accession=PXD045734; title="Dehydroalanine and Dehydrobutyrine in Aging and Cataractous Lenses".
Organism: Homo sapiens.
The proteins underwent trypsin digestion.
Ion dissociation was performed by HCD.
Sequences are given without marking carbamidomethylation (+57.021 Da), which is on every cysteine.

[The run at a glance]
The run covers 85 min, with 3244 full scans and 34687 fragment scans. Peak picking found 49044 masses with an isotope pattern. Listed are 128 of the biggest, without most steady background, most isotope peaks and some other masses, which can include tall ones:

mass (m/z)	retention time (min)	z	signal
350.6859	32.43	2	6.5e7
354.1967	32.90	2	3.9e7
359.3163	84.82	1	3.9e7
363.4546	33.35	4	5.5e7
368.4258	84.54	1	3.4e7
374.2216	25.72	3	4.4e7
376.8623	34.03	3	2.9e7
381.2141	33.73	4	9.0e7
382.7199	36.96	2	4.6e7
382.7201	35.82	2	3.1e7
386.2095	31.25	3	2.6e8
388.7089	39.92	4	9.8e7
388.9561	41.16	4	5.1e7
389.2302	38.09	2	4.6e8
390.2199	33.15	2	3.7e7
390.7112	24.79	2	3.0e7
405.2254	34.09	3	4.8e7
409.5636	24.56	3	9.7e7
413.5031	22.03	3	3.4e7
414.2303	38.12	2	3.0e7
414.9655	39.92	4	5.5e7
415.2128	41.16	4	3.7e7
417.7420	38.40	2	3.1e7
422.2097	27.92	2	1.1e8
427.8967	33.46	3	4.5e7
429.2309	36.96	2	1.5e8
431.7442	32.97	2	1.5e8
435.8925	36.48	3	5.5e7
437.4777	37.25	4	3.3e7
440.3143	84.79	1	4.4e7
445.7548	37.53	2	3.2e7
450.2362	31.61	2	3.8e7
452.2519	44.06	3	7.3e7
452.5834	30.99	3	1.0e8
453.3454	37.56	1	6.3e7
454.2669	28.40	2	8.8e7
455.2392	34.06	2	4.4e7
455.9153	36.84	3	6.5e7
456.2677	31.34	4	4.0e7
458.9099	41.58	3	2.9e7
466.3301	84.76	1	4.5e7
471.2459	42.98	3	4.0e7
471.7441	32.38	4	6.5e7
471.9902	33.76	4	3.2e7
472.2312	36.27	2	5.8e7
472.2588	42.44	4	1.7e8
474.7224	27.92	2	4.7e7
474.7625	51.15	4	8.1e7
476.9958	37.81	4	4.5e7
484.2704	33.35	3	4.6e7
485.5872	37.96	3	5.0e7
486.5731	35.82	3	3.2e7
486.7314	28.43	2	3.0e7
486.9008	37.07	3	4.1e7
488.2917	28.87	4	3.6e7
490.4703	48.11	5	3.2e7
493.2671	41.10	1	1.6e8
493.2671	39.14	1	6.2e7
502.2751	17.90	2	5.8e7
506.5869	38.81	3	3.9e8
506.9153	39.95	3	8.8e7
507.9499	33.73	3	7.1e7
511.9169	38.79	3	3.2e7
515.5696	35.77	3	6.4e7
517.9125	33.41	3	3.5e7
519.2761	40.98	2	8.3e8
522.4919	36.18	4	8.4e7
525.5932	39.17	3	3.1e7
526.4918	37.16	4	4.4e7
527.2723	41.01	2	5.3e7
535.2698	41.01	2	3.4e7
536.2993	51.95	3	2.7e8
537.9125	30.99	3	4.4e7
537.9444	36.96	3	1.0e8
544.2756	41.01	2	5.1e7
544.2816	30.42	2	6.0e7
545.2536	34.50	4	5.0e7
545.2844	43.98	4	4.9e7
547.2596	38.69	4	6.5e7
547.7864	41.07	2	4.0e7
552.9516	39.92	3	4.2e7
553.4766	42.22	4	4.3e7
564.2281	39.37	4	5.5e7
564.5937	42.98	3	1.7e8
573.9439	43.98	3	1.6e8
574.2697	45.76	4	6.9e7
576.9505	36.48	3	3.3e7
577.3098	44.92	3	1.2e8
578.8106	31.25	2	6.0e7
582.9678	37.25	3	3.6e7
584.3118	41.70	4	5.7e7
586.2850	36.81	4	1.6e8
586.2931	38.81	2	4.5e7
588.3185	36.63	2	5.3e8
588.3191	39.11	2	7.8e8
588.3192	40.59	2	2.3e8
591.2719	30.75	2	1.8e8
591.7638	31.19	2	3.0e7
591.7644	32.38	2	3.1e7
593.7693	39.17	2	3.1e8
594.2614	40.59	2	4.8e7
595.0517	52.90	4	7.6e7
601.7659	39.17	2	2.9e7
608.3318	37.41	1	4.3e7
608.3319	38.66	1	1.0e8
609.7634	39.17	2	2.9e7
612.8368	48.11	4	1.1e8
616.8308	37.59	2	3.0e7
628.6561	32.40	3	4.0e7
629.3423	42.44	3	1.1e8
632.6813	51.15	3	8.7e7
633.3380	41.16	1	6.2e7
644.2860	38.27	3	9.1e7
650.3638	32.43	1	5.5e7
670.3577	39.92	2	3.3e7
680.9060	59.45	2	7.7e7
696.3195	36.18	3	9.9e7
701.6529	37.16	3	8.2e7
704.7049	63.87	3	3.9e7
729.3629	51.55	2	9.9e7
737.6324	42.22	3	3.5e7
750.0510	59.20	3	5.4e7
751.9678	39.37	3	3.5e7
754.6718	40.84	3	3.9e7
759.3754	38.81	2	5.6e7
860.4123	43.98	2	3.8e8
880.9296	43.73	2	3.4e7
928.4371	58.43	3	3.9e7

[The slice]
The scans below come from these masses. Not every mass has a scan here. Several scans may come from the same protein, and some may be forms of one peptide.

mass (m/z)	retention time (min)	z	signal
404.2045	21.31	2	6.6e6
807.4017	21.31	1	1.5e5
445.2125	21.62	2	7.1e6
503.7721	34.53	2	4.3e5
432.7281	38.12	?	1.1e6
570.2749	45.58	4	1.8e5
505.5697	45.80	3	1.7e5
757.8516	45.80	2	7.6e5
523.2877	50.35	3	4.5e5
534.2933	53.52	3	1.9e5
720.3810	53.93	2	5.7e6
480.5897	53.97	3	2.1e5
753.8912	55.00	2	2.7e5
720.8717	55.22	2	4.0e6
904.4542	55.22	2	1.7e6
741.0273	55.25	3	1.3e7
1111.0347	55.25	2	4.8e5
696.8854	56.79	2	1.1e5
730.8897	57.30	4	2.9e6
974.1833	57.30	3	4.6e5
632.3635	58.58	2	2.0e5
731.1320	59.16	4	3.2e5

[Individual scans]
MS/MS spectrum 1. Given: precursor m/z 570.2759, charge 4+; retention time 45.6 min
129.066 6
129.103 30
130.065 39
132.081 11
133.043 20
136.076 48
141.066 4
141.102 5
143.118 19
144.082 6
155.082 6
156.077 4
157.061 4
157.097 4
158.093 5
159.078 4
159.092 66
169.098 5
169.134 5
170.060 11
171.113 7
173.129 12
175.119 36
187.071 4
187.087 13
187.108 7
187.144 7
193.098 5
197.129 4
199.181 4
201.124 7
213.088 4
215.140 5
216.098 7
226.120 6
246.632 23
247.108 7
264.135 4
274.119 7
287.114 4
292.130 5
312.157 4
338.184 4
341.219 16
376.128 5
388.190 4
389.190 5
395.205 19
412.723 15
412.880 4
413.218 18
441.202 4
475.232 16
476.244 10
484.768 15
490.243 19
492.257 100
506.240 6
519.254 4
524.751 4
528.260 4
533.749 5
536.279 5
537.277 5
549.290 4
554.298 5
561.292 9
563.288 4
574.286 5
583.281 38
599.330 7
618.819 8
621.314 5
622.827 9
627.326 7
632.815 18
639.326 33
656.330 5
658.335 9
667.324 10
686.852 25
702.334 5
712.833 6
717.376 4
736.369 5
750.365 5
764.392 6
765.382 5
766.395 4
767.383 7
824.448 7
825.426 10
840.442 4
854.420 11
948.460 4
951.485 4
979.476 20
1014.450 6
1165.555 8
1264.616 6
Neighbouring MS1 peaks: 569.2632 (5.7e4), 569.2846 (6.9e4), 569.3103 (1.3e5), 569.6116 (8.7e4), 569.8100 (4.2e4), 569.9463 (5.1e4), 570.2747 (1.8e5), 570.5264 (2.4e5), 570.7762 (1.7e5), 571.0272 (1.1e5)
Assignment: VGSFHVHSGAWVCSQFPGYR
ID confidence: very strong, 99%
Protein: Beta-crystallin A4 (CRYBA4, P53673)
Peak identities: 175.119 is y1, 338.184 is y2, 395.205 is y3, 492.257 is y4, 246.632 is y4^2+, 639.326 is y5, 767.383 is y6, 854.420 is y7, 1014.450 is y8, 157.097 is b2, 528.260 is b5, 627.326 is b6, 764.392 is b7, 979.476 is b10, 490.243 is b10^2+, 1165.555 is b11, 583.281 is b11^2+, 389.190 is b11^3+, 1264.616 is b12, 632.815 is b12^2+, 712.833 is b13^2+, 158.093 is y1-NH3, 475.232 is y4-NH3, 750.365 is y6-NH3, 226.120 is b3-H2O, 129.103 is a2, 599.330 is a6, 951.485 is a10, 129.066 is int GA, 155.082 is int PG, 216.098 is int SQ, 274.119 is int GSF-H2O, 292.130 is int GSF, 376.128 is int CSQ, 133.043 is C(cam) immonium, 136.076 is Y immonium, 159.092 is W immonium

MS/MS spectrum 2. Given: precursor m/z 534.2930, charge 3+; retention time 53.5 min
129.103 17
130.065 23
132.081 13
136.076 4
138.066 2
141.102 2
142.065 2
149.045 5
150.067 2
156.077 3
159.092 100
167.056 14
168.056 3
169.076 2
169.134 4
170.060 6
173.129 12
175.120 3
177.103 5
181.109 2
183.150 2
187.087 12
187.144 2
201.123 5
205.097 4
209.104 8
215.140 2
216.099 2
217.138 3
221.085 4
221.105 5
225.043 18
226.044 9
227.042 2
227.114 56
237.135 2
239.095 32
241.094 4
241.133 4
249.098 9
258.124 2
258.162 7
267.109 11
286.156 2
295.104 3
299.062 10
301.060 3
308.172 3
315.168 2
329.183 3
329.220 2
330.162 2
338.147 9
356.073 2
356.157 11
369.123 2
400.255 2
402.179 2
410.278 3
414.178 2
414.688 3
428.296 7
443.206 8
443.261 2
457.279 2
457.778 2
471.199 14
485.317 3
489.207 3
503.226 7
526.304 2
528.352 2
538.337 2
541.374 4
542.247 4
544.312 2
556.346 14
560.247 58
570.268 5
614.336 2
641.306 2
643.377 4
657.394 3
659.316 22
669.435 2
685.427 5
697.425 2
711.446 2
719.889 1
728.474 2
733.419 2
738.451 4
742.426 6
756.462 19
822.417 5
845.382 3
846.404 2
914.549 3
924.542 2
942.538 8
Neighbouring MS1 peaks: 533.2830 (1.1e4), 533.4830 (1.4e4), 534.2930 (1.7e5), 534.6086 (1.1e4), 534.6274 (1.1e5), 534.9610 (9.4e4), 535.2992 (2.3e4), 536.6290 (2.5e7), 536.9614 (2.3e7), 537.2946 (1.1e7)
Assignment: SLKVLSGAWVGFEHA
ID confidence: very strong, 99%
Protein: Beta-crystallin A4 (CRYBA4, P53673)
Peak identities: 227.114 is y2, 356.157 is y3, 503.226 is y4, 560.247 is y5, 659.316 is y6, 330.162 is y6^2+, 201.123 is b2, 329.220 is b3, 541.374 is b5, 685.427 is b7, 756.462 is b8, 942.538 is b9, 209.104 is y2-H2O, 338.147 is y3-H2O, 641.306 is y6-H2O, 410.278 is b4-H2O, 738.451 is b8-H2O, 173.129 is a2, 914.549 is a9, 177.103 is int GF-CO, 205.097 is int GF, 216.099 is int SGA, 249.098 is int EH-H2O, 258.124 is int AW, 258.162 is int WV-CO, 267.109 is int EH, 286.156 is int WV, 329.183 is int LSGA, 402.179 is int SGAW, 414.178 is int FEH, 471.199 is int GFEH, 159.092 is W immonium

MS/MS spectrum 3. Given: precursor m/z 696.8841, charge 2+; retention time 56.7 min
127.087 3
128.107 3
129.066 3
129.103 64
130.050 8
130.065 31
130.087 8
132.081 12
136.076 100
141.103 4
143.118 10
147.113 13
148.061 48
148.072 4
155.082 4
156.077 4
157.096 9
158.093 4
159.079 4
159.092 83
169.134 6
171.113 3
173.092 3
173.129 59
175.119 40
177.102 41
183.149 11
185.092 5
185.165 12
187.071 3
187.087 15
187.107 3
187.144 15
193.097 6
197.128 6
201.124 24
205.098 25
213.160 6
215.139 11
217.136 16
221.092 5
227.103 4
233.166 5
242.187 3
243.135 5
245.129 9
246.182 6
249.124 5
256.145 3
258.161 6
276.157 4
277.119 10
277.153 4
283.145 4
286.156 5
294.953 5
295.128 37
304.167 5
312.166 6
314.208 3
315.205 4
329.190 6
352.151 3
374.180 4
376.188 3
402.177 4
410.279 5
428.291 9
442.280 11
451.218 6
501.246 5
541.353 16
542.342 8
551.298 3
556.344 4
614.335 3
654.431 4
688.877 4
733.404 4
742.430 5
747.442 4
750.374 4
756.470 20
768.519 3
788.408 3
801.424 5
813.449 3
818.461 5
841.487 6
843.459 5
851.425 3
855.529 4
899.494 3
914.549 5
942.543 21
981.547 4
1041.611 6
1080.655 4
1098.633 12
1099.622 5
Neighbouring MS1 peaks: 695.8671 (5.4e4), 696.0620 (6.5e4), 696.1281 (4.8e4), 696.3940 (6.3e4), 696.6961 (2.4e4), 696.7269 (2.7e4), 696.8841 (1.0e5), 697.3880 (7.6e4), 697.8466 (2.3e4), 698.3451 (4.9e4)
Against scan 2, the neutral mass is about 208.10 Da lighter. Shared peaks include that scan's b2, b8 and b9. Shifted by that mass: that scan's y4 to 295.128 (y2 here), y5 to 352.151 (y3 here), y6 to 451.218 (y4 here).
Assignment: SLKVLSGAWVGFE
ID confidence: very strong, 99%
Protein: Beta-crystallin A4 (CRYBA4, P53673)
Peak identities: 148.061 is y1, 295.128 is y2, 352.151 is y3, 451.218 is y4, 201.124 is b2, 428.291 is b4, 756.470 is b8, 942.543 is b9, 1041.611 is b10, 1098.633 is b11, 130.050 is y1-H2O, 277.119 is y2-H2O, 410.279 is b4-H2O, 173.129 is a2, 914.549 is a9, 304.167 is int VGF, 402.177 is int SGAW, 159.092 is W immonium

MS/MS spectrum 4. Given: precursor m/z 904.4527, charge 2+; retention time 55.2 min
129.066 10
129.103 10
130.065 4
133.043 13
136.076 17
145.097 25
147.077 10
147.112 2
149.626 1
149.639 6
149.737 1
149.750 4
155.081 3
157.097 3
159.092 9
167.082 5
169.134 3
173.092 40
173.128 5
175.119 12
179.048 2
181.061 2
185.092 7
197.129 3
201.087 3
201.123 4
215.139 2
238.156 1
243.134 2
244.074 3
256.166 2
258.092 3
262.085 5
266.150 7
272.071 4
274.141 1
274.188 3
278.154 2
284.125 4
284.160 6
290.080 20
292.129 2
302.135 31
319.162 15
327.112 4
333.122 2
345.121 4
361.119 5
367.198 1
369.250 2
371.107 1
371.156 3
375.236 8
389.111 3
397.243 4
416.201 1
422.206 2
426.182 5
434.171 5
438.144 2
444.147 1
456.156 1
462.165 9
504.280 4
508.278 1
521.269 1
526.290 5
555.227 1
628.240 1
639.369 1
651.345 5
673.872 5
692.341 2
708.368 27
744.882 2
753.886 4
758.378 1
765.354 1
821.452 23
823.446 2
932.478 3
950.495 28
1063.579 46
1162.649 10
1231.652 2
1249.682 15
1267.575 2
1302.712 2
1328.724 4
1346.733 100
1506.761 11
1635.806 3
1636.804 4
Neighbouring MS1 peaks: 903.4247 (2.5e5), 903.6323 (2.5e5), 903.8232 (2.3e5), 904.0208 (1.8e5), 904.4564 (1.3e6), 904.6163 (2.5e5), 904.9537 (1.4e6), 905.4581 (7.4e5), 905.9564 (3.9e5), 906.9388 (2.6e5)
Assignment: TAECPSVLELGFETVR
ID confidence: very strong, 99%
Protein: Beta-crystallin A4 (CRYBA4, P53673)
Peak identities: 175.119 is y1, 274.188 is y2, 375.236 is y3, 504.280 is y4, 651.345 is y5, 708.368 is y6, 821.452 is y7, 950.495 is y8, 1063.579 is y9, 1162.649 is y10, 1249.682 is y11, 1346.733 is y12, 673.872 is y12^2+, 1506.761 is y13, 753.886 is y13^2+, 1635.806 is y14, 173.092 is b2, 302.135 is b3, 462.165 is b4, 932.478 is y8-H2O, 1328.724 is y12-H2O, 744.882 is y13-H2O^2+, 155.081 is b2-H2O, 284.125 is b3-H2O, 628.240 is b6-H2O, 145.097 is a2, 274.141 is a3, 434.171 is a4, 157.097 is int PS-CO, 167.082 is int PS-H2O, 173.128 is int TV-CO, 185.092 is int PS, 201.087 is int AE, 201.123 is int TV, 215.139 is int LE-CO, 243.134 is int LE, 258.092 is int CP, 262.085 is int EC-CO, 266.150 is int PSV-H2O, 272.071 is int EC-H2O, 284.160 is int PSV, 290.080 is int EC, 327.112 is int CPS-H2O, 345.121 is int CPS, 361.119 is int AEC, 397.243 is int PSVL, 526.290 is int PSVLE, 639.369 is int PSVLEL, 133.043 is C(cam) immonium, 1636.804 is y14 iso1

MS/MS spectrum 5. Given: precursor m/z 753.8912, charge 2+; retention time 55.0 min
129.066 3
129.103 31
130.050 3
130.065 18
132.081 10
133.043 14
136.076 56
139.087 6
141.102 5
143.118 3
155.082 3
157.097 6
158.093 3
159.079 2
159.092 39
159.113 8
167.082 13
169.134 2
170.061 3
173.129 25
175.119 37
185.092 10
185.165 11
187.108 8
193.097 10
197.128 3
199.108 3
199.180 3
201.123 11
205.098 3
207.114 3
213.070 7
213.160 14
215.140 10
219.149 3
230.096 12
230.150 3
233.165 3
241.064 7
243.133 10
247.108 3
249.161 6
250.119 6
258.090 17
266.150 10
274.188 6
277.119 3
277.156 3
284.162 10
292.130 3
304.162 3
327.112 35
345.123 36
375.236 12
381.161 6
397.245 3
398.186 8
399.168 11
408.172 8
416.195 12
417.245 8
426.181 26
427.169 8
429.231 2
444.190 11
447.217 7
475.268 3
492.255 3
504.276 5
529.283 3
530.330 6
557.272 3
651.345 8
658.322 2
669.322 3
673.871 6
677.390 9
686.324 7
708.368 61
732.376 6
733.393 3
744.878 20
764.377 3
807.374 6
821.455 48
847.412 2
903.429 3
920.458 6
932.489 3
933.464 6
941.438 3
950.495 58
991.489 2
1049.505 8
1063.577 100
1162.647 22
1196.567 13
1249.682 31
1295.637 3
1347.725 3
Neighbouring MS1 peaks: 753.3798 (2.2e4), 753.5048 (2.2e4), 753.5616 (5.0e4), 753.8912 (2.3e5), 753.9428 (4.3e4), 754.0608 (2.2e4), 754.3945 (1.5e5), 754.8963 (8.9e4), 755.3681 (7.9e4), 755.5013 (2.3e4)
Relative to scan 4, the neutral mass is about 301.12 Da lighter. Recurring here: scan 4's y5, y6, y7, y8, y9, y10, y11 and y12^2+.
Assignment: CPSVLELGFETVR
ID confidence: very strong, 99%
Protein: Beta-crystallin A4 (CRYBA4, P53673)
Peak identities: 175.119 is y1, 274.188 is y2, 375.236 is y3, 504.276 is y4, 651.345 is y5, 708.368 is y6, 821.455 is y7, 950.495 is y8, 1063.577 is y9, 1162.647 is y10, 1249.682 is y11, 673.871 is y12^2+, 258.090 is b2, 345.123 is b3, 444.190 is b4, 557.272 is b5, 686.324 is b6, 158.093 is y1-NH3, 932.489 is y8-H2O, 933.464 is y8-NH3, 327.112 is b3-H2O, 426.181 is b4-H2O, 133.043 is a1, 230.096 is a2, 416.195 is a4, 529.283 is a5, 658.322 is a6, 744.878 is precursor-H2O^2+, 157.097 is int PS-CO, 159.113 is int SV-CO, 167.082 is int PS-H2O, 173.129 is int TV-CO, 185.092 is int PS, 185.165 is int VL-CO, 187.108 is int SV, 201.123 is int TV, 205.098 is int GF, 213.160 is int VL, 215.140 is int LE-CO, 243.133 is int LE, 266.150 is int PSV-H2O, 277.119 is int FE, 284.162 is int PSV, 397.245 is int PSVL, 429.231 is int SVLE

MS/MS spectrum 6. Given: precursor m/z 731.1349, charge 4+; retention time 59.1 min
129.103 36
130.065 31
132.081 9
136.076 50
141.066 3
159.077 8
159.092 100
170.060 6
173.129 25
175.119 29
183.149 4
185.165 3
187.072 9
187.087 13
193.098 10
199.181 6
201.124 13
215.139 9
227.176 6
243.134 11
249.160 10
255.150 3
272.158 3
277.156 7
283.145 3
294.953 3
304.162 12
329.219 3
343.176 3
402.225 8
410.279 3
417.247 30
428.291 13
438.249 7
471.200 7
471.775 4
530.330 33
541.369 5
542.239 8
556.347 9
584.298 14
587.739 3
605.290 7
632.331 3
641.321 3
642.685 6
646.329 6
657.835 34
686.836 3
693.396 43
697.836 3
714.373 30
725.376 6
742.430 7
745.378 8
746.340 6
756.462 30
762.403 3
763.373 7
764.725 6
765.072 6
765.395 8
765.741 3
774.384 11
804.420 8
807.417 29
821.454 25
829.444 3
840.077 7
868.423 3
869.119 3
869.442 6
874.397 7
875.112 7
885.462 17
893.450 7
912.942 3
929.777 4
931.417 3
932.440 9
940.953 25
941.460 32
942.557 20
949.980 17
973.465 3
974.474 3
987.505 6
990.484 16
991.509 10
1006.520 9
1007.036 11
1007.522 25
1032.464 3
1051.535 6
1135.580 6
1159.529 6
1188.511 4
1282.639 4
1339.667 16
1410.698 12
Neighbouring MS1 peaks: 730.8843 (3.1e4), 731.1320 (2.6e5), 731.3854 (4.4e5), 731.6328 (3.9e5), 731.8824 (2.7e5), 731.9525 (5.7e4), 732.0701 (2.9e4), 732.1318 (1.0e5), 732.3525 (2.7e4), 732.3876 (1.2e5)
Compared with scan 2, the neutral mass is about 1320.65 Da heavier. Recurring here: scan 2's b2, b3, b5 and b8. Moved by the same mass, divided by the ion's charge: scan 2's y6^2+ to 990.484 (y17^2+ here).
Assignment: SLKVLSGAWVGFEHAGFQGQ[Deamidated]QYILER
ID confidence: moderate, 70%
Competing matches: SLKVLSGAWVGFEHAGFQ[Deamidated]GQQYILER - very weak, 25%
Protein: Beta-crystallin A4 (CRYBA4, P53673)
Peak identities under the best match: 175.119 is y1, 304.162 is y2, 417.247 is y3, 530.330 is y4, 693.396 is y5, 821.454 is y6, 1007.522 is y8, 1135.580 is y9, 1282.639 is y10, 1339.667 is y11, 1410.698 is y12, 774.384 is y13^2+, 940.953 is y16^2+, 990.484 is y17^2+, 201.124 is b2, 329.219 is b3, 428.291 is b4, 541.369 is b5, 756.462 is b8, 471.775 is b9^2+, 804.420 is y6-NH3, 402.225 is y6-H2O^2+, 932.440 is y16-NH3^2+, 410.279 is b4-H2O, 885.462 is b17-NH3^2+, 173.129 is a2, 159.077 is int GQ[Deamidated]-CO, 187.072 is int GQ[Deamidated], 199.181 is int IL-CO, 215.139 is int LE-CO, 227.176 is int IL, 243.134 is int LE, 249.160 is int YI-CO, 277.156 is int YI, 343.176 is int WVG, 471.200 is int GFEH, 136.076 is Y immonium, 159.092 is W immonium, 941.460 is y16^2+ iso1

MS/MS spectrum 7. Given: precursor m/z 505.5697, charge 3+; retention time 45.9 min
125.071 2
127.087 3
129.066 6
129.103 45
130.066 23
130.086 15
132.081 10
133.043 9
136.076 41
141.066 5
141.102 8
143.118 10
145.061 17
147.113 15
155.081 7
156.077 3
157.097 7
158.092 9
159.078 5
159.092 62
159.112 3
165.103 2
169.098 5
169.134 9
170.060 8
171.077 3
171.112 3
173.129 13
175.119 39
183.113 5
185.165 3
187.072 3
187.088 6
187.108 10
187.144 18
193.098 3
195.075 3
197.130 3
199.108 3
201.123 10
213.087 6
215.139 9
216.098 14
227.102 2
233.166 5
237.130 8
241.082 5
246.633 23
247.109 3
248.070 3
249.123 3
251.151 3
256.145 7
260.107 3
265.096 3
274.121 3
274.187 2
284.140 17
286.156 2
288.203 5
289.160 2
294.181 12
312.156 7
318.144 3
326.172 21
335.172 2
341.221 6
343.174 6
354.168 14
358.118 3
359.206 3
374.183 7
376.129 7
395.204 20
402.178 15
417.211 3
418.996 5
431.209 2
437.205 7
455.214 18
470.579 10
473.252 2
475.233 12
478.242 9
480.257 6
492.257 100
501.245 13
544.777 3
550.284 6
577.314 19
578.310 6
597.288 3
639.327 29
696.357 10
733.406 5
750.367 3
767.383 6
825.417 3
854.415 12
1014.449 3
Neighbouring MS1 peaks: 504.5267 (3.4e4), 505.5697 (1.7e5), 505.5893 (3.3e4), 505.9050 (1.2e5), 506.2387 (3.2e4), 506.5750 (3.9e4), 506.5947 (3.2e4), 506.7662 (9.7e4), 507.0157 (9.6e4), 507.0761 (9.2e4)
Compared with scan 1, this peptide measures about 763.39 Da lighter. Recurring here: that scan's y1, y3, y4, y4^2+, y5, y6, y7 and y8. Moved by the same mass: scan 1's b11 to 402.178 (b4 here).
Assignment: SGAWVCSQFPGYR
ID confidence: very strong, 99%
Protein: Beta-crystallin A4 (CRYBA4, P53673)
Peak identities: 175.119 is y1, 395.204 is y3, 492.257 is y4, 246.633 is y4^2+, 639.327 is y5, 767.383 is y6, 854.415 is y7, 1014.449 is y8, 145.061 is b2, 216.098 is b3, 402.178 is b4, 501.245 is b5, 158.092 is y1-NH3, 475.233 is y4-NH3, 374.183 is a4, 473.252 is a5, 127.087 is int PG-CO, 129.066 is int GA, 155.081 is int PG, 248.070 is int CS, 260.107 is int VC, 286.156 is int WV, 318.144 is int PGY, 358.118 is int CSQ-H2O, 376.129 is int CSQ, 133.043 is C(cam) immonium, 136.076 is Y immonium, 159.092 is W immonium

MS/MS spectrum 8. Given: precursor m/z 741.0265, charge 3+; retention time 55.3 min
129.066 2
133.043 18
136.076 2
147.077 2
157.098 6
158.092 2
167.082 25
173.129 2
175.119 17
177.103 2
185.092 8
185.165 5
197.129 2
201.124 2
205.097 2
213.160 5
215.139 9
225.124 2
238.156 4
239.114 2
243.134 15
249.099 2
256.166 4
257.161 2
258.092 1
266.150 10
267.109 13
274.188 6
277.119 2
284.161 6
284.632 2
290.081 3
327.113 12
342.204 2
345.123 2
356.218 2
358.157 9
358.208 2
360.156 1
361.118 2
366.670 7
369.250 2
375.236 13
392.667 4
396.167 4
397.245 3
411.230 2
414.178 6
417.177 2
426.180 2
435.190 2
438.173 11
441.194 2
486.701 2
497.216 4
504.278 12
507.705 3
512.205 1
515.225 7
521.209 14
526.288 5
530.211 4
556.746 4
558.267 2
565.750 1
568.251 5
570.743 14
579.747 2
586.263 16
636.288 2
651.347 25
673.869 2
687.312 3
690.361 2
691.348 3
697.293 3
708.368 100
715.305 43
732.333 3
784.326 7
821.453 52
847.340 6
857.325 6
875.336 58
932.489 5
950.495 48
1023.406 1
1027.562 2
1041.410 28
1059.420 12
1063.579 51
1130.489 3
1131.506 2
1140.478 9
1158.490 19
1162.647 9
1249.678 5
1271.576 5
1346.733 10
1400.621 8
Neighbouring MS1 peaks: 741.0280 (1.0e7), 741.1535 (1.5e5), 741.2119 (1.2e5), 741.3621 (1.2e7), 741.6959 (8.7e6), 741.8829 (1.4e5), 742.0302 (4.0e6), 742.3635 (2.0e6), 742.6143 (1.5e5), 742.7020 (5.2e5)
Relative to scan 4, the neutral mass is about 413.17 Da heavier. The peaks in common include scan 4's y6, y7, y8, y9, y10, y11, y12 and y12^2+. Moved by the same mass: that scan's b2 to 586.263 (b5 here), b3 to 715.305 (b6 here), b4 to 875.336 (b7 here).
Assignment: HEFTAECPSVLELGFETVR
ID confidence: very strong, 99%
Protein: Beta-crystallin A4 (CRYBA4, P53673)
Peak identities: 175.119 is y1, 274.188 is y2, 375.236 is y3, 504.278 is y4, 651.347 is y5, 708.368 is y6, 821.453 is y7, 411.230 is y7^2+, 950.495 is y8, 1063.579 is y9, 1162.647 is y10, 1249.678 is y11, 1346.733 is y12, 673.869 is y12^2+, 267.109 is b2, 414.178 is b3, 515.225 is b4, 586.263 is b5, 715.305 is b6, 358.157 is b6^2+, 875.336 is b7, 438.173 is b7^2+, 486.701 is b8^2+, 1059.420 is b9, 530.211 is b9^2+, 1158.490 is b10, 579.747 is b10^2+, 1271.576 is b11, 636.288 is b11^2+, 1400.621 is b12, 158.092 is y1-NH3, 257.161 is y2-NH3, 358.208 is y3-NH3, 690.361 is y6-H2O, 691.348 is y6-NH3, 932.489 is y8-H2O, 249.099 is b2-H2O, 396.167 is b3-H2O, 497.216 is b4-H2O, 568.251 is b5-H2O, 284.632 is b5-H2O^2+, 697.293 is b6-H2O, 857.325 is b7-H2O, 1041.410 is b9-H2O, 521.209 is b9-H2O^2+, 1140.478 is b10-H2O, 570.743 is b10-H2O^2+, 239.114 is a2, 558.267 is a5, 687.312 is a6, 847.340 is a7, 1130.489 is a10, 157.098 is int PS-CO, 167.082 is int PS-H2O, 173.129 is int TV-CO, 177.103 is int GF-CO, 185.092 is int PS, 185.165 is int VL-CO, 201.124 is int TV, 205.097 is int GF, 213.160 is int VL, 215.139 is int LE-CO, 225.124 is int LE-H2O, 243.134 is int LE, 258.092 is int CP, 266.150 is int PSV-H2O, 277.119 is int EF, 284.161 is int PSV, 290.081 is int EC, 327.113 is int CPS-H2O, 342.204 is int VLE, 345.123 is int CPS, 356.218 is int LEL, 361.118 is int AEC, 397.245 is int PSVL, 435.190 is int GFET, 526.288 is int PSVLE, 133.043 is C(cam) immonium

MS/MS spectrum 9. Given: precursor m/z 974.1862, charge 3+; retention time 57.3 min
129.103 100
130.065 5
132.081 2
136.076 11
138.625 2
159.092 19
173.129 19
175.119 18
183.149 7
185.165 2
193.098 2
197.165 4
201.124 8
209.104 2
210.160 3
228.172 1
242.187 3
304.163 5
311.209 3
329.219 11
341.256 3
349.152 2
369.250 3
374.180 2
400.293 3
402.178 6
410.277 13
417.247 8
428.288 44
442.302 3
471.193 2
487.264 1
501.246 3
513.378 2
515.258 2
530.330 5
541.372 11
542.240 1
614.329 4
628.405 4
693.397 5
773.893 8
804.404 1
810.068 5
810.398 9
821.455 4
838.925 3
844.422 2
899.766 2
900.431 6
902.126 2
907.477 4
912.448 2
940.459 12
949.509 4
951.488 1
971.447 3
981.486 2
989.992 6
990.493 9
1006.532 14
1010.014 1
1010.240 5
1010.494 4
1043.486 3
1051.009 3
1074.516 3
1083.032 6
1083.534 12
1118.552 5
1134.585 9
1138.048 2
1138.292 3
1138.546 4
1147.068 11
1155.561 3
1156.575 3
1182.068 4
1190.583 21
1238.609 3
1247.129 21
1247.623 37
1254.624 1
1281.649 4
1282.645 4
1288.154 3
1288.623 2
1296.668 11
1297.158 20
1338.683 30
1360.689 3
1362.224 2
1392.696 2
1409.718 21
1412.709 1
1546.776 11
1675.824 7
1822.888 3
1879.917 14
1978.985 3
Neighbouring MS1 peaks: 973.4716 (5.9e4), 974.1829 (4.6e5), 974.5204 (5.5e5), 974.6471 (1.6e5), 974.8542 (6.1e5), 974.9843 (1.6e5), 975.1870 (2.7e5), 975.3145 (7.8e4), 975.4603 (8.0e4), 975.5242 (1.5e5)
Compared with scan 2, this peptide measures about 1319.68 Da heavier. Shared peaks include scan 2's b2, b3 and b5. Shifted by that mass: scan 2's y2 to 1546.776 (y13 here), y3 to 1675.824 (y14 here), y4 to 1822.888 (y15 here), y5 to 1879.917 (y16 here), y6 to 1978.985 (y17 here).
Assignment: SLKVLSGAWVGFEHAGFQGQQYILER
ID confidence: very strong, 99%
Protein: Beta-crystallin A4 (CRYBA4, P53673)
Peak identities: 175.119 is y1, 304.163 is y2, 417.247 is y3, 530.330 is y4, 693.397 is y5, 821.455 is y6, 949.509 is y7, 1006.532 is y8, 1134.585 is y9, 1281.649 is y10, 1338.683 is y11, 1409.718 is y12, 1546.776 is y13, 773.893 is y13^2+, 1675.824 is y14, 1822.888 is y15, 1879.917 is y16, 940.459 is y16^2+, 1978.985 is y17, 989.992 is y17^2+, 1083.032 is y18^2+, 1118.552 is y19^2+, 1147.068 is y20^2+, 1190.583 is y21^2+, 1247.129 is y22^2+, 1296.668 is y23^2+, 1360.689 is y24^2+, 907.477 is y24^3+, 201.124 is b2, 329.219 is b3, 428.288 is b4, 541.372 is b5, 628.405 is b6, 1392.696 is y12-NH3, 981.486 is y17-NH3^2+, 1074.516 is y18-NH3^2+, 1138.048 is y20-H2O^2+, 1138.546 is y20-NH3^2+, 1182.068 is y21-NH3^2+, 1238.609 is y22-NH3^2+, 1288.154 is y23-NH3^2+, 311.209 is b3-H2O, 410.277 is b4-H2O, 173.129 is a2, 400.293 is a4, 513.378 is a5, 209.104 is int HA, 228.172 is int KV, 242.187 is int LK, 341.256 is int LKV, 402.178 is int SGAW, 136.076 is Y immonium, 159.092 is W immonium, 990.493 is y17^2+ iso1, 1083.534 is y18^2+ iso1, 1247.623 is y22^2+ iso1, 1282.645 is y10 iso1

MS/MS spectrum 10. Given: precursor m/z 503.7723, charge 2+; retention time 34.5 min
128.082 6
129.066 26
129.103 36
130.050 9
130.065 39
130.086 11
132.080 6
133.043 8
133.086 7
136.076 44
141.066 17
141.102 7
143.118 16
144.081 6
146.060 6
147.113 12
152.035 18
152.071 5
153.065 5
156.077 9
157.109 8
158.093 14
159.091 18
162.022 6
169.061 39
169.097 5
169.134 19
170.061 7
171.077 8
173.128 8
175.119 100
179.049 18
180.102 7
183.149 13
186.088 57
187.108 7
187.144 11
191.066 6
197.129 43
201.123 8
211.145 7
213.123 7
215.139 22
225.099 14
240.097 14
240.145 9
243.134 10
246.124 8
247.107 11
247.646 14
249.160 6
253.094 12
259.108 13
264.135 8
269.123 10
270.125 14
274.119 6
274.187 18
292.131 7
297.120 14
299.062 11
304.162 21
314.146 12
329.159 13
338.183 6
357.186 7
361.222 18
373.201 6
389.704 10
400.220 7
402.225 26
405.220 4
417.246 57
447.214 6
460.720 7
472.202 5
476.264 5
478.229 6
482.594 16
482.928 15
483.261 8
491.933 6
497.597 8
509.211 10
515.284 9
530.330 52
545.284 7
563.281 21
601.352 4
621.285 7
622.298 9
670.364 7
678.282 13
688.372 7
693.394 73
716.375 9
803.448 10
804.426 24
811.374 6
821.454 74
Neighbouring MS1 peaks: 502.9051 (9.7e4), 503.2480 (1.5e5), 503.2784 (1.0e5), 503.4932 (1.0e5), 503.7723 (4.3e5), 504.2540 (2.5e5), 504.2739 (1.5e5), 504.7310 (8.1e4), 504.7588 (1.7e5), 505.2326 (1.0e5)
Relative to scan 9, this peptide measures about 1914.01 Da lighter. The peaks in common include that scan's y1, y2, y3, y4, y5 and y6.
Assignment: GQQYILER
ID confidence: very strong, 99%
Protein: Beta-crystallin A4 (CRYBA4, P53673)
Peak identities: 175.119 is y1, 304.162 is y2, 417.246 is y3, 530.330 is y4, 693.394 is y5, 821.454 is y6, 186.088 is b2, 314.146 is b3, 157.109 is y1-H2O, 400.220 is y3-NH3, 803.448 is y6-H2O, 804.426 is y6-NH3, 402.225 is y6-H2O^2+, 169.061 is b2-NH3, 297.120 is b3-NH3, 158.093 is a2, 215.139 is int LE-CO, 243.134 is int LE, 264.135 is int QY-CO, 292.131 is int QY, 136.076 is Y immonium

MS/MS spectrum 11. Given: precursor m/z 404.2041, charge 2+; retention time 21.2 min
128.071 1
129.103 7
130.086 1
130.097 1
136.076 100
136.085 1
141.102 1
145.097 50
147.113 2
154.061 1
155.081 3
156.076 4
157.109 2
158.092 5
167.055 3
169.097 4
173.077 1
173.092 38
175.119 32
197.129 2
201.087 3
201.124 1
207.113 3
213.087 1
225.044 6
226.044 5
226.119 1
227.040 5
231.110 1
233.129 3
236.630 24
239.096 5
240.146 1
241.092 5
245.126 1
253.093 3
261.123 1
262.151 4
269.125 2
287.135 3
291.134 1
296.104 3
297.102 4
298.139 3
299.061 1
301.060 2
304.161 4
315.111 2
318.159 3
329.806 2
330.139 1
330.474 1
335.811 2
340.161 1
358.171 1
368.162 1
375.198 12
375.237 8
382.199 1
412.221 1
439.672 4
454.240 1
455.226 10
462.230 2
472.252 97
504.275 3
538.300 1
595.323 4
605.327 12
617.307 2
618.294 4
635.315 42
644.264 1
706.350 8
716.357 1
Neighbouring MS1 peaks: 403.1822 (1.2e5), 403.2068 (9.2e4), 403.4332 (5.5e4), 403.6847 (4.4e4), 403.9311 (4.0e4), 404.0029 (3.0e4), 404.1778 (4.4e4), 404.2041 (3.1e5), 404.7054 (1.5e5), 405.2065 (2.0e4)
Assignment: TAYPAER
ID confidence: very strong, 99%
Protein: Beta-crystallin A4 (CRYBA4, P53673)
Peak identities: 175.119 is y1, 304.161 is y2, 375.198 is y3, 472.252 is y4, 236.630 is y4^2+, 635.315 is y5, 318.159 is y5^2+, 706.350 is y6, 173.092 is b2, 157.109 is y1-H2O, 158.092 is y1-NH3, 287.135 is y2-NH3, 358.171 is y3-NH3, 454.240 is y4-H2O, 455.226 is y4-NH3, 617.307 is y5-H2O, 618.294 is y5-NH3, 155.081 is b2-H2O, 145.097 is a2, 141.102 is int PA-CO, 169.097 is int PA, 201.087 is int AE, 233.129 is int YP-CO, 261.123 is int YP, 298.139 is int PAE, 136.076 is Y immonium

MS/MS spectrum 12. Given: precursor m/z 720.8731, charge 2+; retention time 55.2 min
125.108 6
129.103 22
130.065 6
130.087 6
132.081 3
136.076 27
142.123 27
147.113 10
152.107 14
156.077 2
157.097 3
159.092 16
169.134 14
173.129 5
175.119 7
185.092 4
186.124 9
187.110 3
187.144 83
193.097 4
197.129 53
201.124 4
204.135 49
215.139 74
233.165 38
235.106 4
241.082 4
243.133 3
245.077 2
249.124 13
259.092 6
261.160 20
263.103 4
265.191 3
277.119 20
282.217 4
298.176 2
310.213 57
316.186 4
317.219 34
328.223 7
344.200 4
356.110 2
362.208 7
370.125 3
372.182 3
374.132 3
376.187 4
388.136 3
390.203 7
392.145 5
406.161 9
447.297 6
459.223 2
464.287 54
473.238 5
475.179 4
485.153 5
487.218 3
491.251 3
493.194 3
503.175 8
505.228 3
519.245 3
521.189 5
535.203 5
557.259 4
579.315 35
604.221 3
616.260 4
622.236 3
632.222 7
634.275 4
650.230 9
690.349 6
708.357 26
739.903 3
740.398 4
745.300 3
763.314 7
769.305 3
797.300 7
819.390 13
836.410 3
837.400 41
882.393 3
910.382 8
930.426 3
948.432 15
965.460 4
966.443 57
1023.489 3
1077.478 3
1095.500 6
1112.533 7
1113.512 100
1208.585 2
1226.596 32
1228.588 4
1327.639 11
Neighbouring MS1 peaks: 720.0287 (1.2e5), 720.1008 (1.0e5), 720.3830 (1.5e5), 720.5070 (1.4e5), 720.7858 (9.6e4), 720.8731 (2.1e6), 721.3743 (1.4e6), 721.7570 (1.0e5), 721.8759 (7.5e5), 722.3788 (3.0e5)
Assignment: LTIFEQ[Deamidated]EN[Deamidated]FLGK
ID confidence: very strong, 99%
Protein: Beta-crystallin A4 (CRYBA4, P53673)
Peak identities: 147.113 is y1, 204.135 is y2, 317.219 is y3, 464.287 is y4, 579.315 is y5, 708.357 is y6, 837.400 is y7, 966.443 is y8, 1113.512 is y9, 557.259 is y9^2+, 1226.596 is y10, 1327.639 is y11, 215.139 is b2, 328.223 is b3, 129.103 is y1-H2O, 130.087 is y1-NH3, 186.124 is y2-H2O, 187.110 is y2-NH3, 690.349 is y6-H2O, 819.390 is y7-H2O, 948.432 is y8-H2O, 1095.500 is y9-H2O, 1208.585 is y10-H2O, 197.129 is b2-H2O, 310.213 is b3-H2O, 187.144 is a2, 233.165 is int IF-CO, 235.106 is int N[Deamidated]F-CO, 241.082 is int EQ[Deamidated]-H2O, 245.077 is int EN[Deamidated], 249.124 is int FE-CO, 259.092 is int EQ[Deamidated], 261.160 is int IF, 263.103 is int N[Deamidated]F, 277.119 is int FE, 344.200 is int TIF-H2O, 362.208 is int TIF, 370.125 is int EQ[Deamidated]E-H2O, 376.187 is int N[Deamidated]FL, 388.136 is int EQ[Deamidated]E, 390.203 is int IFE, 392.145 is int EN[Deamidated]F, 406.161 is int FEQ[Deamidated], 491.251 is int TIFE, 505.228 is int EN[Deamidated]FL, 519.245 is int IFEQ[Deamidated], 521.189 is int Q[Deamidated]EN[Deamidated]F, 535.203 is int FEQ[Deamidated]E

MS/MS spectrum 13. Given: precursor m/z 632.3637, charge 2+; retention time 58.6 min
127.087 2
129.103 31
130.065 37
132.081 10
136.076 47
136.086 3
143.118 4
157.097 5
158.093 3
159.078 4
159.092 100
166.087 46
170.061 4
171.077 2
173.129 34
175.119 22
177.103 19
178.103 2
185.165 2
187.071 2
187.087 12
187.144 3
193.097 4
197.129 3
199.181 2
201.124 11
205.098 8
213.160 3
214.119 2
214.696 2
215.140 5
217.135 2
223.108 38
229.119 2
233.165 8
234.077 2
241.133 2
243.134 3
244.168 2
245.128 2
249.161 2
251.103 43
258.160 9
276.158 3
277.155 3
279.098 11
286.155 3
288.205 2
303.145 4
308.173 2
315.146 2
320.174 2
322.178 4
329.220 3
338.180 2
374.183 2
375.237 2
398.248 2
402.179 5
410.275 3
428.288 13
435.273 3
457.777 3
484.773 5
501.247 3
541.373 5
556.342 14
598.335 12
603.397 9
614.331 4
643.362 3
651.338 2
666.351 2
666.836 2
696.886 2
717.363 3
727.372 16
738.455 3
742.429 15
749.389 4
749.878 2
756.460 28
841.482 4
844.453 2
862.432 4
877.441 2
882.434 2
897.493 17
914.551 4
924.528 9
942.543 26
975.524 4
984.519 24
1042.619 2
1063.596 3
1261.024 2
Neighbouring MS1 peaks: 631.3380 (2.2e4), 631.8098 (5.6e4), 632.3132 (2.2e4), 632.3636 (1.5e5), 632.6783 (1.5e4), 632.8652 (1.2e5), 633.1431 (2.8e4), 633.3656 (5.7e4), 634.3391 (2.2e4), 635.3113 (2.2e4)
Relative to scan 3, the neutral mass is about 129.04 Da lighter. The peaks in common include that scan's b2, b4, b8 and b9. Moved by the same mass: scan 3's y2 to 166.087 (y1 here), y3 to 223.108 (y2 here), y4 to 322.178 (y3 here).
Assignment: SLKVLSGAWVGF
ID confidence: very strong, 99%
Protein: Beta-crystallin A4 (CRYBA4, P53673)
Peak identities: 166.087 is y1, 223.108 is y2, 322.178 is y3, 1063.596 is y10, 201.124 is b2, 329.220 is b3, 428.288 is b4, 541.373 is b5, 756.460 is b8, 942.543 is b9, 205.098 is y2-H2O, 410.275 is b4-H2O, 738.455 is b8-H2O, 924.528 is b9-H2O, 173.129 is a2, 914.551 is a9, 315.146 is int GAW, 402.179 is int SGAW, 159.092 is W immonium

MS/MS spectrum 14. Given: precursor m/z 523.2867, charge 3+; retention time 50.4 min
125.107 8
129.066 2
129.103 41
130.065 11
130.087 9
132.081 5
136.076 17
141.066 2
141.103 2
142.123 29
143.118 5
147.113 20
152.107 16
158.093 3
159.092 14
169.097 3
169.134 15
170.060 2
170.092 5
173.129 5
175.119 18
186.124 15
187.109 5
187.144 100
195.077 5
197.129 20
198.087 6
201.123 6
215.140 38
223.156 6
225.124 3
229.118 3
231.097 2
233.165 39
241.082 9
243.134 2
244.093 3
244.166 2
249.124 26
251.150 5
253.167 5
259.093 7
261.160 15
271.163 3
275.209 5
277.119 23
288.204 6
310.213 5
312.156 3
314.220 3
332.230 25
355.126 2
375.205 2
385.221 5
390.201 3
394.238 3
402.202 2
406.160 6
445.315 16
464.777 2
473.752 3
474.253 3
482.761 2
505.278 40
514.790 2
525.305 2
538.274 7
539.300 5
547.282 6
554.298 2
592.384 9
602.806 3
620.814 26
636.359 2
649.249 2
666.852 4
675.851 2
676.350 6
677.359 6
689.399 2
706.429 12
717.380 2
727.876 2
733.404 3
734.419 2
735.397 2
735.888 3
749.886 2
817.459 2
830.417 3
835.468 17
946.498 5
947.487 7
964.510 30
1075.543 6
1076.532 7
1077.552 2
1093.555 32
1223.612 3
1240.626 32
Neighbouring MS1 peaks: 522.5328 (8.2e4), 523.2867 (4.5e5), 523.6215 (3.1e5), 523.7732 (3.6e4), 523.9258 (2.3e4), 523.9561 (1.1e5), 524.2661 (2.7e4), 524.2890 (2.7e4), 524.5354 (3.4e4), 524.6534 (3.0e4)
Relative to scan 12, the neutral mass is about 127.11 Da heavier. Shared peaks include scan 12's b2 and y1. Shifted by that mass: that scan's y5 to 706.429 (y6 here), y6 to 835.468 (y7 here), y7 to 964.510 (y8 here), y8 to 1093.555 (y9 here), y9 to 1240.626 (y10 here).
Assignment: LTIFEQ[Deamidated]ENFLGKK
ID confidence: very strong, 99%
Protein: Beta-crystallin A4 (CRYBA4, P53673)
Peak identities: 147.113 is y1, 275.209 is y2, 332.230 is y3, 445.315 is y4, 592.384 is y5, 706.429 is y6, 835.468 is y7, 964.510 is y8, 482.761 is y8^2+, 1093.555 is y9, 547.282 is y9^2+, 1240.626 is y10, 620.814 is y10^2+, 677.359 is y11^2+, 727.876 is y12^2+, 215.140 is b2, 129.103 is y1-H2O, 130.087 is y1-NH3, 314.220 is y3-H2O, 689.399 is y6-NH3, 817.459 is y7-H2O, 946.498 is y8-H2O, 947.487 is y8-NH3, 473.752 is y8-H2O^2+, 1075.543 is y9-H2O, 1076.532 is y9-NH3, 538.274 is y9-H2O^2+, 197.129 is b2-H2O, 310.213 is b3-H2O, 187.144 is a2, 186.124 is int GK, 231.097 is int EQ[Deamidated]-CO, 233.165 is int IF-CO, 241.082 is int EQ[Deamidated]-H2O, 244.093 is int EN, 249.124 is int FE-CO, 259.093 is int EQ[Deamidated], 261.160 is int IF, 277.119 is int FE, 375.205 is int NFL, 390.201 is int IFE, 406.160 is int FEQ[Deamidated], 474.253 is y8-H2O^2+ iso1

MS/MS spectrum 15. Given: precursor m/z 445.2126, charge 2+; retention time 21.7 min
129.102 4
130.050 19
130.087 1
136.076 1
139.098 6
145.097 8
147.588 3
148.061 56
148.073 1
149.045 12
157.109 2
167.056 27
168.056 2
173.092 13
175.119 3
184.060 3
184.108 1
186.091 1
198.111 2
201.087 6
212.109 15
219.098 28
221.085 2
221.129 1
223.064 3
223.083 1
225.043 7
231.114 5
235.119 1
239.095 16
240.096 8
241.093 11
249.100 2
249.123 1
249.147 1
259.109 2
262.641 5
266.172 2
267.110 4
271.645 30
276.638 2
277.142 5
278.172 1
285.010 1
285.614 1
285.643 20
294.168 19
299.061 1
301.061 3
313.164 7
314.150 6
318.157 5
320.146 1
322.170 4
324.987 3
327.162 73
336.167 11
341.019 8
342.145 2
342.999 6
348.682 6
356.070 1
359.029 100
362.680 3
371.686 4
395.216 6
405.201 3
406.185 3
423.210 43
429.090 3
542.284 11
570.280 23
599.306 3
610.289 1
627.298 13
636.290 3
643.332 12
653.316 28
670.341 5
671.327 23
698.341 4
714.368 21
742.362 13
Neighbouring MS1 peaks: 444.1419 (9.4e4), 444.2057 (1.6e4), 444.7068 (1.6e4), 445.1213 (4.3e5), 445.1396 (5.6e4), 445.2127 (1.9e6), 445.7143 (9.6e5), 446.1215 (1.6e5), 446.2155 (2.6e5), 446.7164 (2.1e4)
Assignment: RHEFTAE
ID confidence: strong, 95%
Protein: Beta-crystallin A4 (CRYBA4, P53673)
Peak identities: 148.061 is y1, 219.098 is y2, 320.146 is y3, 294.168 is b2, 423.210 is b3, 570.280 is b4, 285.643 is b4^2+, 671.327 is b5, 336.167 is b5^2+, 742.362 is b6, 371.686 is b6^2+, 130.050 is y1-H2O, 201.087 is y2-H2O, 277.142 is b2-NH3, 405.201 is b3-H2O, 406.185 is b3-NH3, 276.638 is b4-H2O^2+, 653.316 is b5-H2O, 327.162 is b5-H2O^2+, 362.680 is b6-H2O^2+, 266.172 is a2, 395.216 is a3, 542.284 is a4, 643.332 is a5, 714.368 is a6, 145.097 is int TA-CO, 173.092 is int TA, 221.129 is int FT-CO, 231.114 is int FT-H2O, 249.100 is int HE-H2O, 249.123 is int FT, 267.110 is int HE

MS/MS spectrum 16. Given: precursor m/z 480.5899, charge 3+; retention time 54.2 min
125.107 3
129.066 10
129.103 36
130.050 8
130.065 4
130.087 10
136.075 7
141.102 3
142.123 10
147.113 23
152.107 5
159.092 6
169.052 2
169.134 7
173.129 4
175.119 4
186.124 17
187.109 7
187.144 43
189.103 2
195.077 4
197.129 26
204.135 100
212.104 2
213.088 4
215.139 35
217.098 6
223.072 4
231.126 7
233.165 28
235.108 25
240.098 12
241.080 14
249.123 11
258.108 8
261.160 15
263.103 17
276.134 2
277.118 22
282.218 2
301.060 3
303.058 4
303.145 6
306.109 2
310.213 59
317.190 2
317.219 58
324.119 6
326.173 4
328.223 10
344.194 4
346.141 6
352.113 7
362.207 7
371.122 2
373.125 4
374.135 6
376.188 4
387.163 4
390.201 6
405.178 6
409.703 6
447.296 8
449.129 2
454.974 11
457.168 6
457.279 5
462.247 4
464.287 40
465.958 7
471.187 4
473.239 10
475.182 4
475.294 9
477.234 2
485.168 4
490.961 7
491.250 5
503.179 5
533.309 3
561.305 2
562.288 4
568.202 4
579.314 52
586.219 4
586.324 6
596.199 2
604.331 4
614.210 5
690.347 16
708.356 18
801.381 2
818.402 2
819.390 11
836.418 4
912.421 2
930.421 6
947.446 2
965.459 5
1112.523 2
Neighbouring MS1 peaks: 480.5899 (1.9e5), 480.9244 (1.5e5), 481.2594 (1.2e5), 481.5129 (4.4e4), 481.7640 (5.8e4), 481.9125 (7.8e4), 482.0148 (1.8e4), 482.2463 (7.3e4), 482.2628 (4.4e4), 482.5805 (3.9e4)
Against scan 12, the neutral mass is about 0.98 Da lighter. Recurring here: that scan's b2, b3, y1, y2, y3, y4, y5 and y6. Shifted by that mass: scan 12's y7 to 836.418, y8 to 965.459, y9 to 1112.523.
Assignment: LTIFEQEN[Deamidated]FLGK
ID confidence: very strong, 99%
Protein: Beta-crystallin A4 (CRYBA4, P53673)
Peak identities: 147.113 is y1, 204.135 is y2, 317.219 is y3, 464.287 is y4, 579.314 is y5, 708.356 is y6, 836.418 is y7, 965.459 is y8, 1112.523 is y9, 215.139 is b2, 328.223 is b3, 475.294 is b4, 604.331 is b5, 129.103 is y1-H2O, 130.087 is y1-NH3, 186.124 is y2-H2O, 187.109 is y2-NH3, 562.288 is y5-NH3, 690.347 is y6-H2O, 818.402 is y7-H2O, 819.390 is y7-NH3, 409.703 is y7-H2O^2+, 947.446 is y8-H2O, 197.129 is b2-H2O, 310.213 is b3-H2O, 457.279 is b4-H2O, 586.324 is b5-H2O, 187.144 is a2, 447.296 is a4, 233.165 is int IF-CO, 235.108 is int N[Deamidated]F-CO, 240.098 is int EQ-H2O, 249.123 is int FE-CO, 258.108 is int EQ, 261.160 is int IF, 263.103 is int N[Deamidated]F, 277.118 is int FE, 362.207 is int TIF, 376.188 is int N[Deamidated]FL, 390.201 is int IFE, 405.178 is int FEQ, 491.250 is int TIFE

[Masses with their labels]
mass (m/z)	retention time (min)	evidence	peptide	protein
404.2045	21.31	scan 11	TAYPAER	CRYBA4
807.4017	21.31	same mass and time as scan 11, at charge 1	TAYPAER	CRYBA4
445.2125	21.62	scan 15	RHEFTAE	CRYBA4
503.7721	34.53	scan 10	GQQYILER	CRYBA4
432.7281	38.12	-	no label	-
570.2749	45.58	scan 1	VGSFHVHSGAWVCSQFPGYR	CRYBA4
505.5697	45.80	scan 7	SGAWVCSQFPGYR	CRYBA4
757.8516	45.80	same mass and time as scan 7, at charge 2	SGAWVCSQFPGYR	CRYBA4
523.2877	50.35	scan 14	LTIFEQ[Deamidated]ENFLGKK	CRYBA4
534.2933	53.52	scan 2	SLKVLSGAWVGFEHA	CRYBA4
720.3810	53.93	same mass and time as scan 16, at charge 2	LTIFEQEN[Deamidated]FLGK	CRYBA4
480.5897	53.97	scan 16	LTIFEQEN[Deamidated]FLGK	CRYBA4
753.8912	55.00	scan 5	CPSVLELGFETVR	CRYBA4
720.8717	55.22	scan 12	LTIFEQ[Deamidated]EN[Deamidated]FLGK	CRYBA4
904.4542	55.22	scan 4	TAECPSVLELGFETVR	CRYBA4
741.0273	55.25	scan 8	HEFTAECPSVLELGFETVR	CRYBA4
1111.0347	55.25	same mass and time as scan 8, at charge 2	HEFTAECPSVLELGFETVR	CRYBA4
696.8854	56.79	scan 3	SLKVLSGAWVGFE	CRYBA4
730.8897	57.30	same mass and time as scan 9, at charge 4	SLKVLSGAWVGFEHAGFQGQQYILER	CRYBA4
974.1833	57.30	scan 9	SLKVLSGAWVGFEHAGFQGQQYILER	CRYBA4
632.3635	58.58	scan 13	SLKVLSGAWVGF	CRYBA4
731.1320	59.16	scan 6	SLKVLSGAWVGFEHAGFQGQ[Deamidated]QYILER (site uncertain)	CRYBA4

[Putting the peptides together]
- Scans 1, 2, 3, 4, 5, 6, 7, 8, 9, 10, 11, 12, 13, 14, 15 and 16: 14 peptides of Beta-crystallin A4 (CRYBA4, P53673). These scans cover residues 26-71, 84-90, 107-119 and 139-158 of its 196 residues.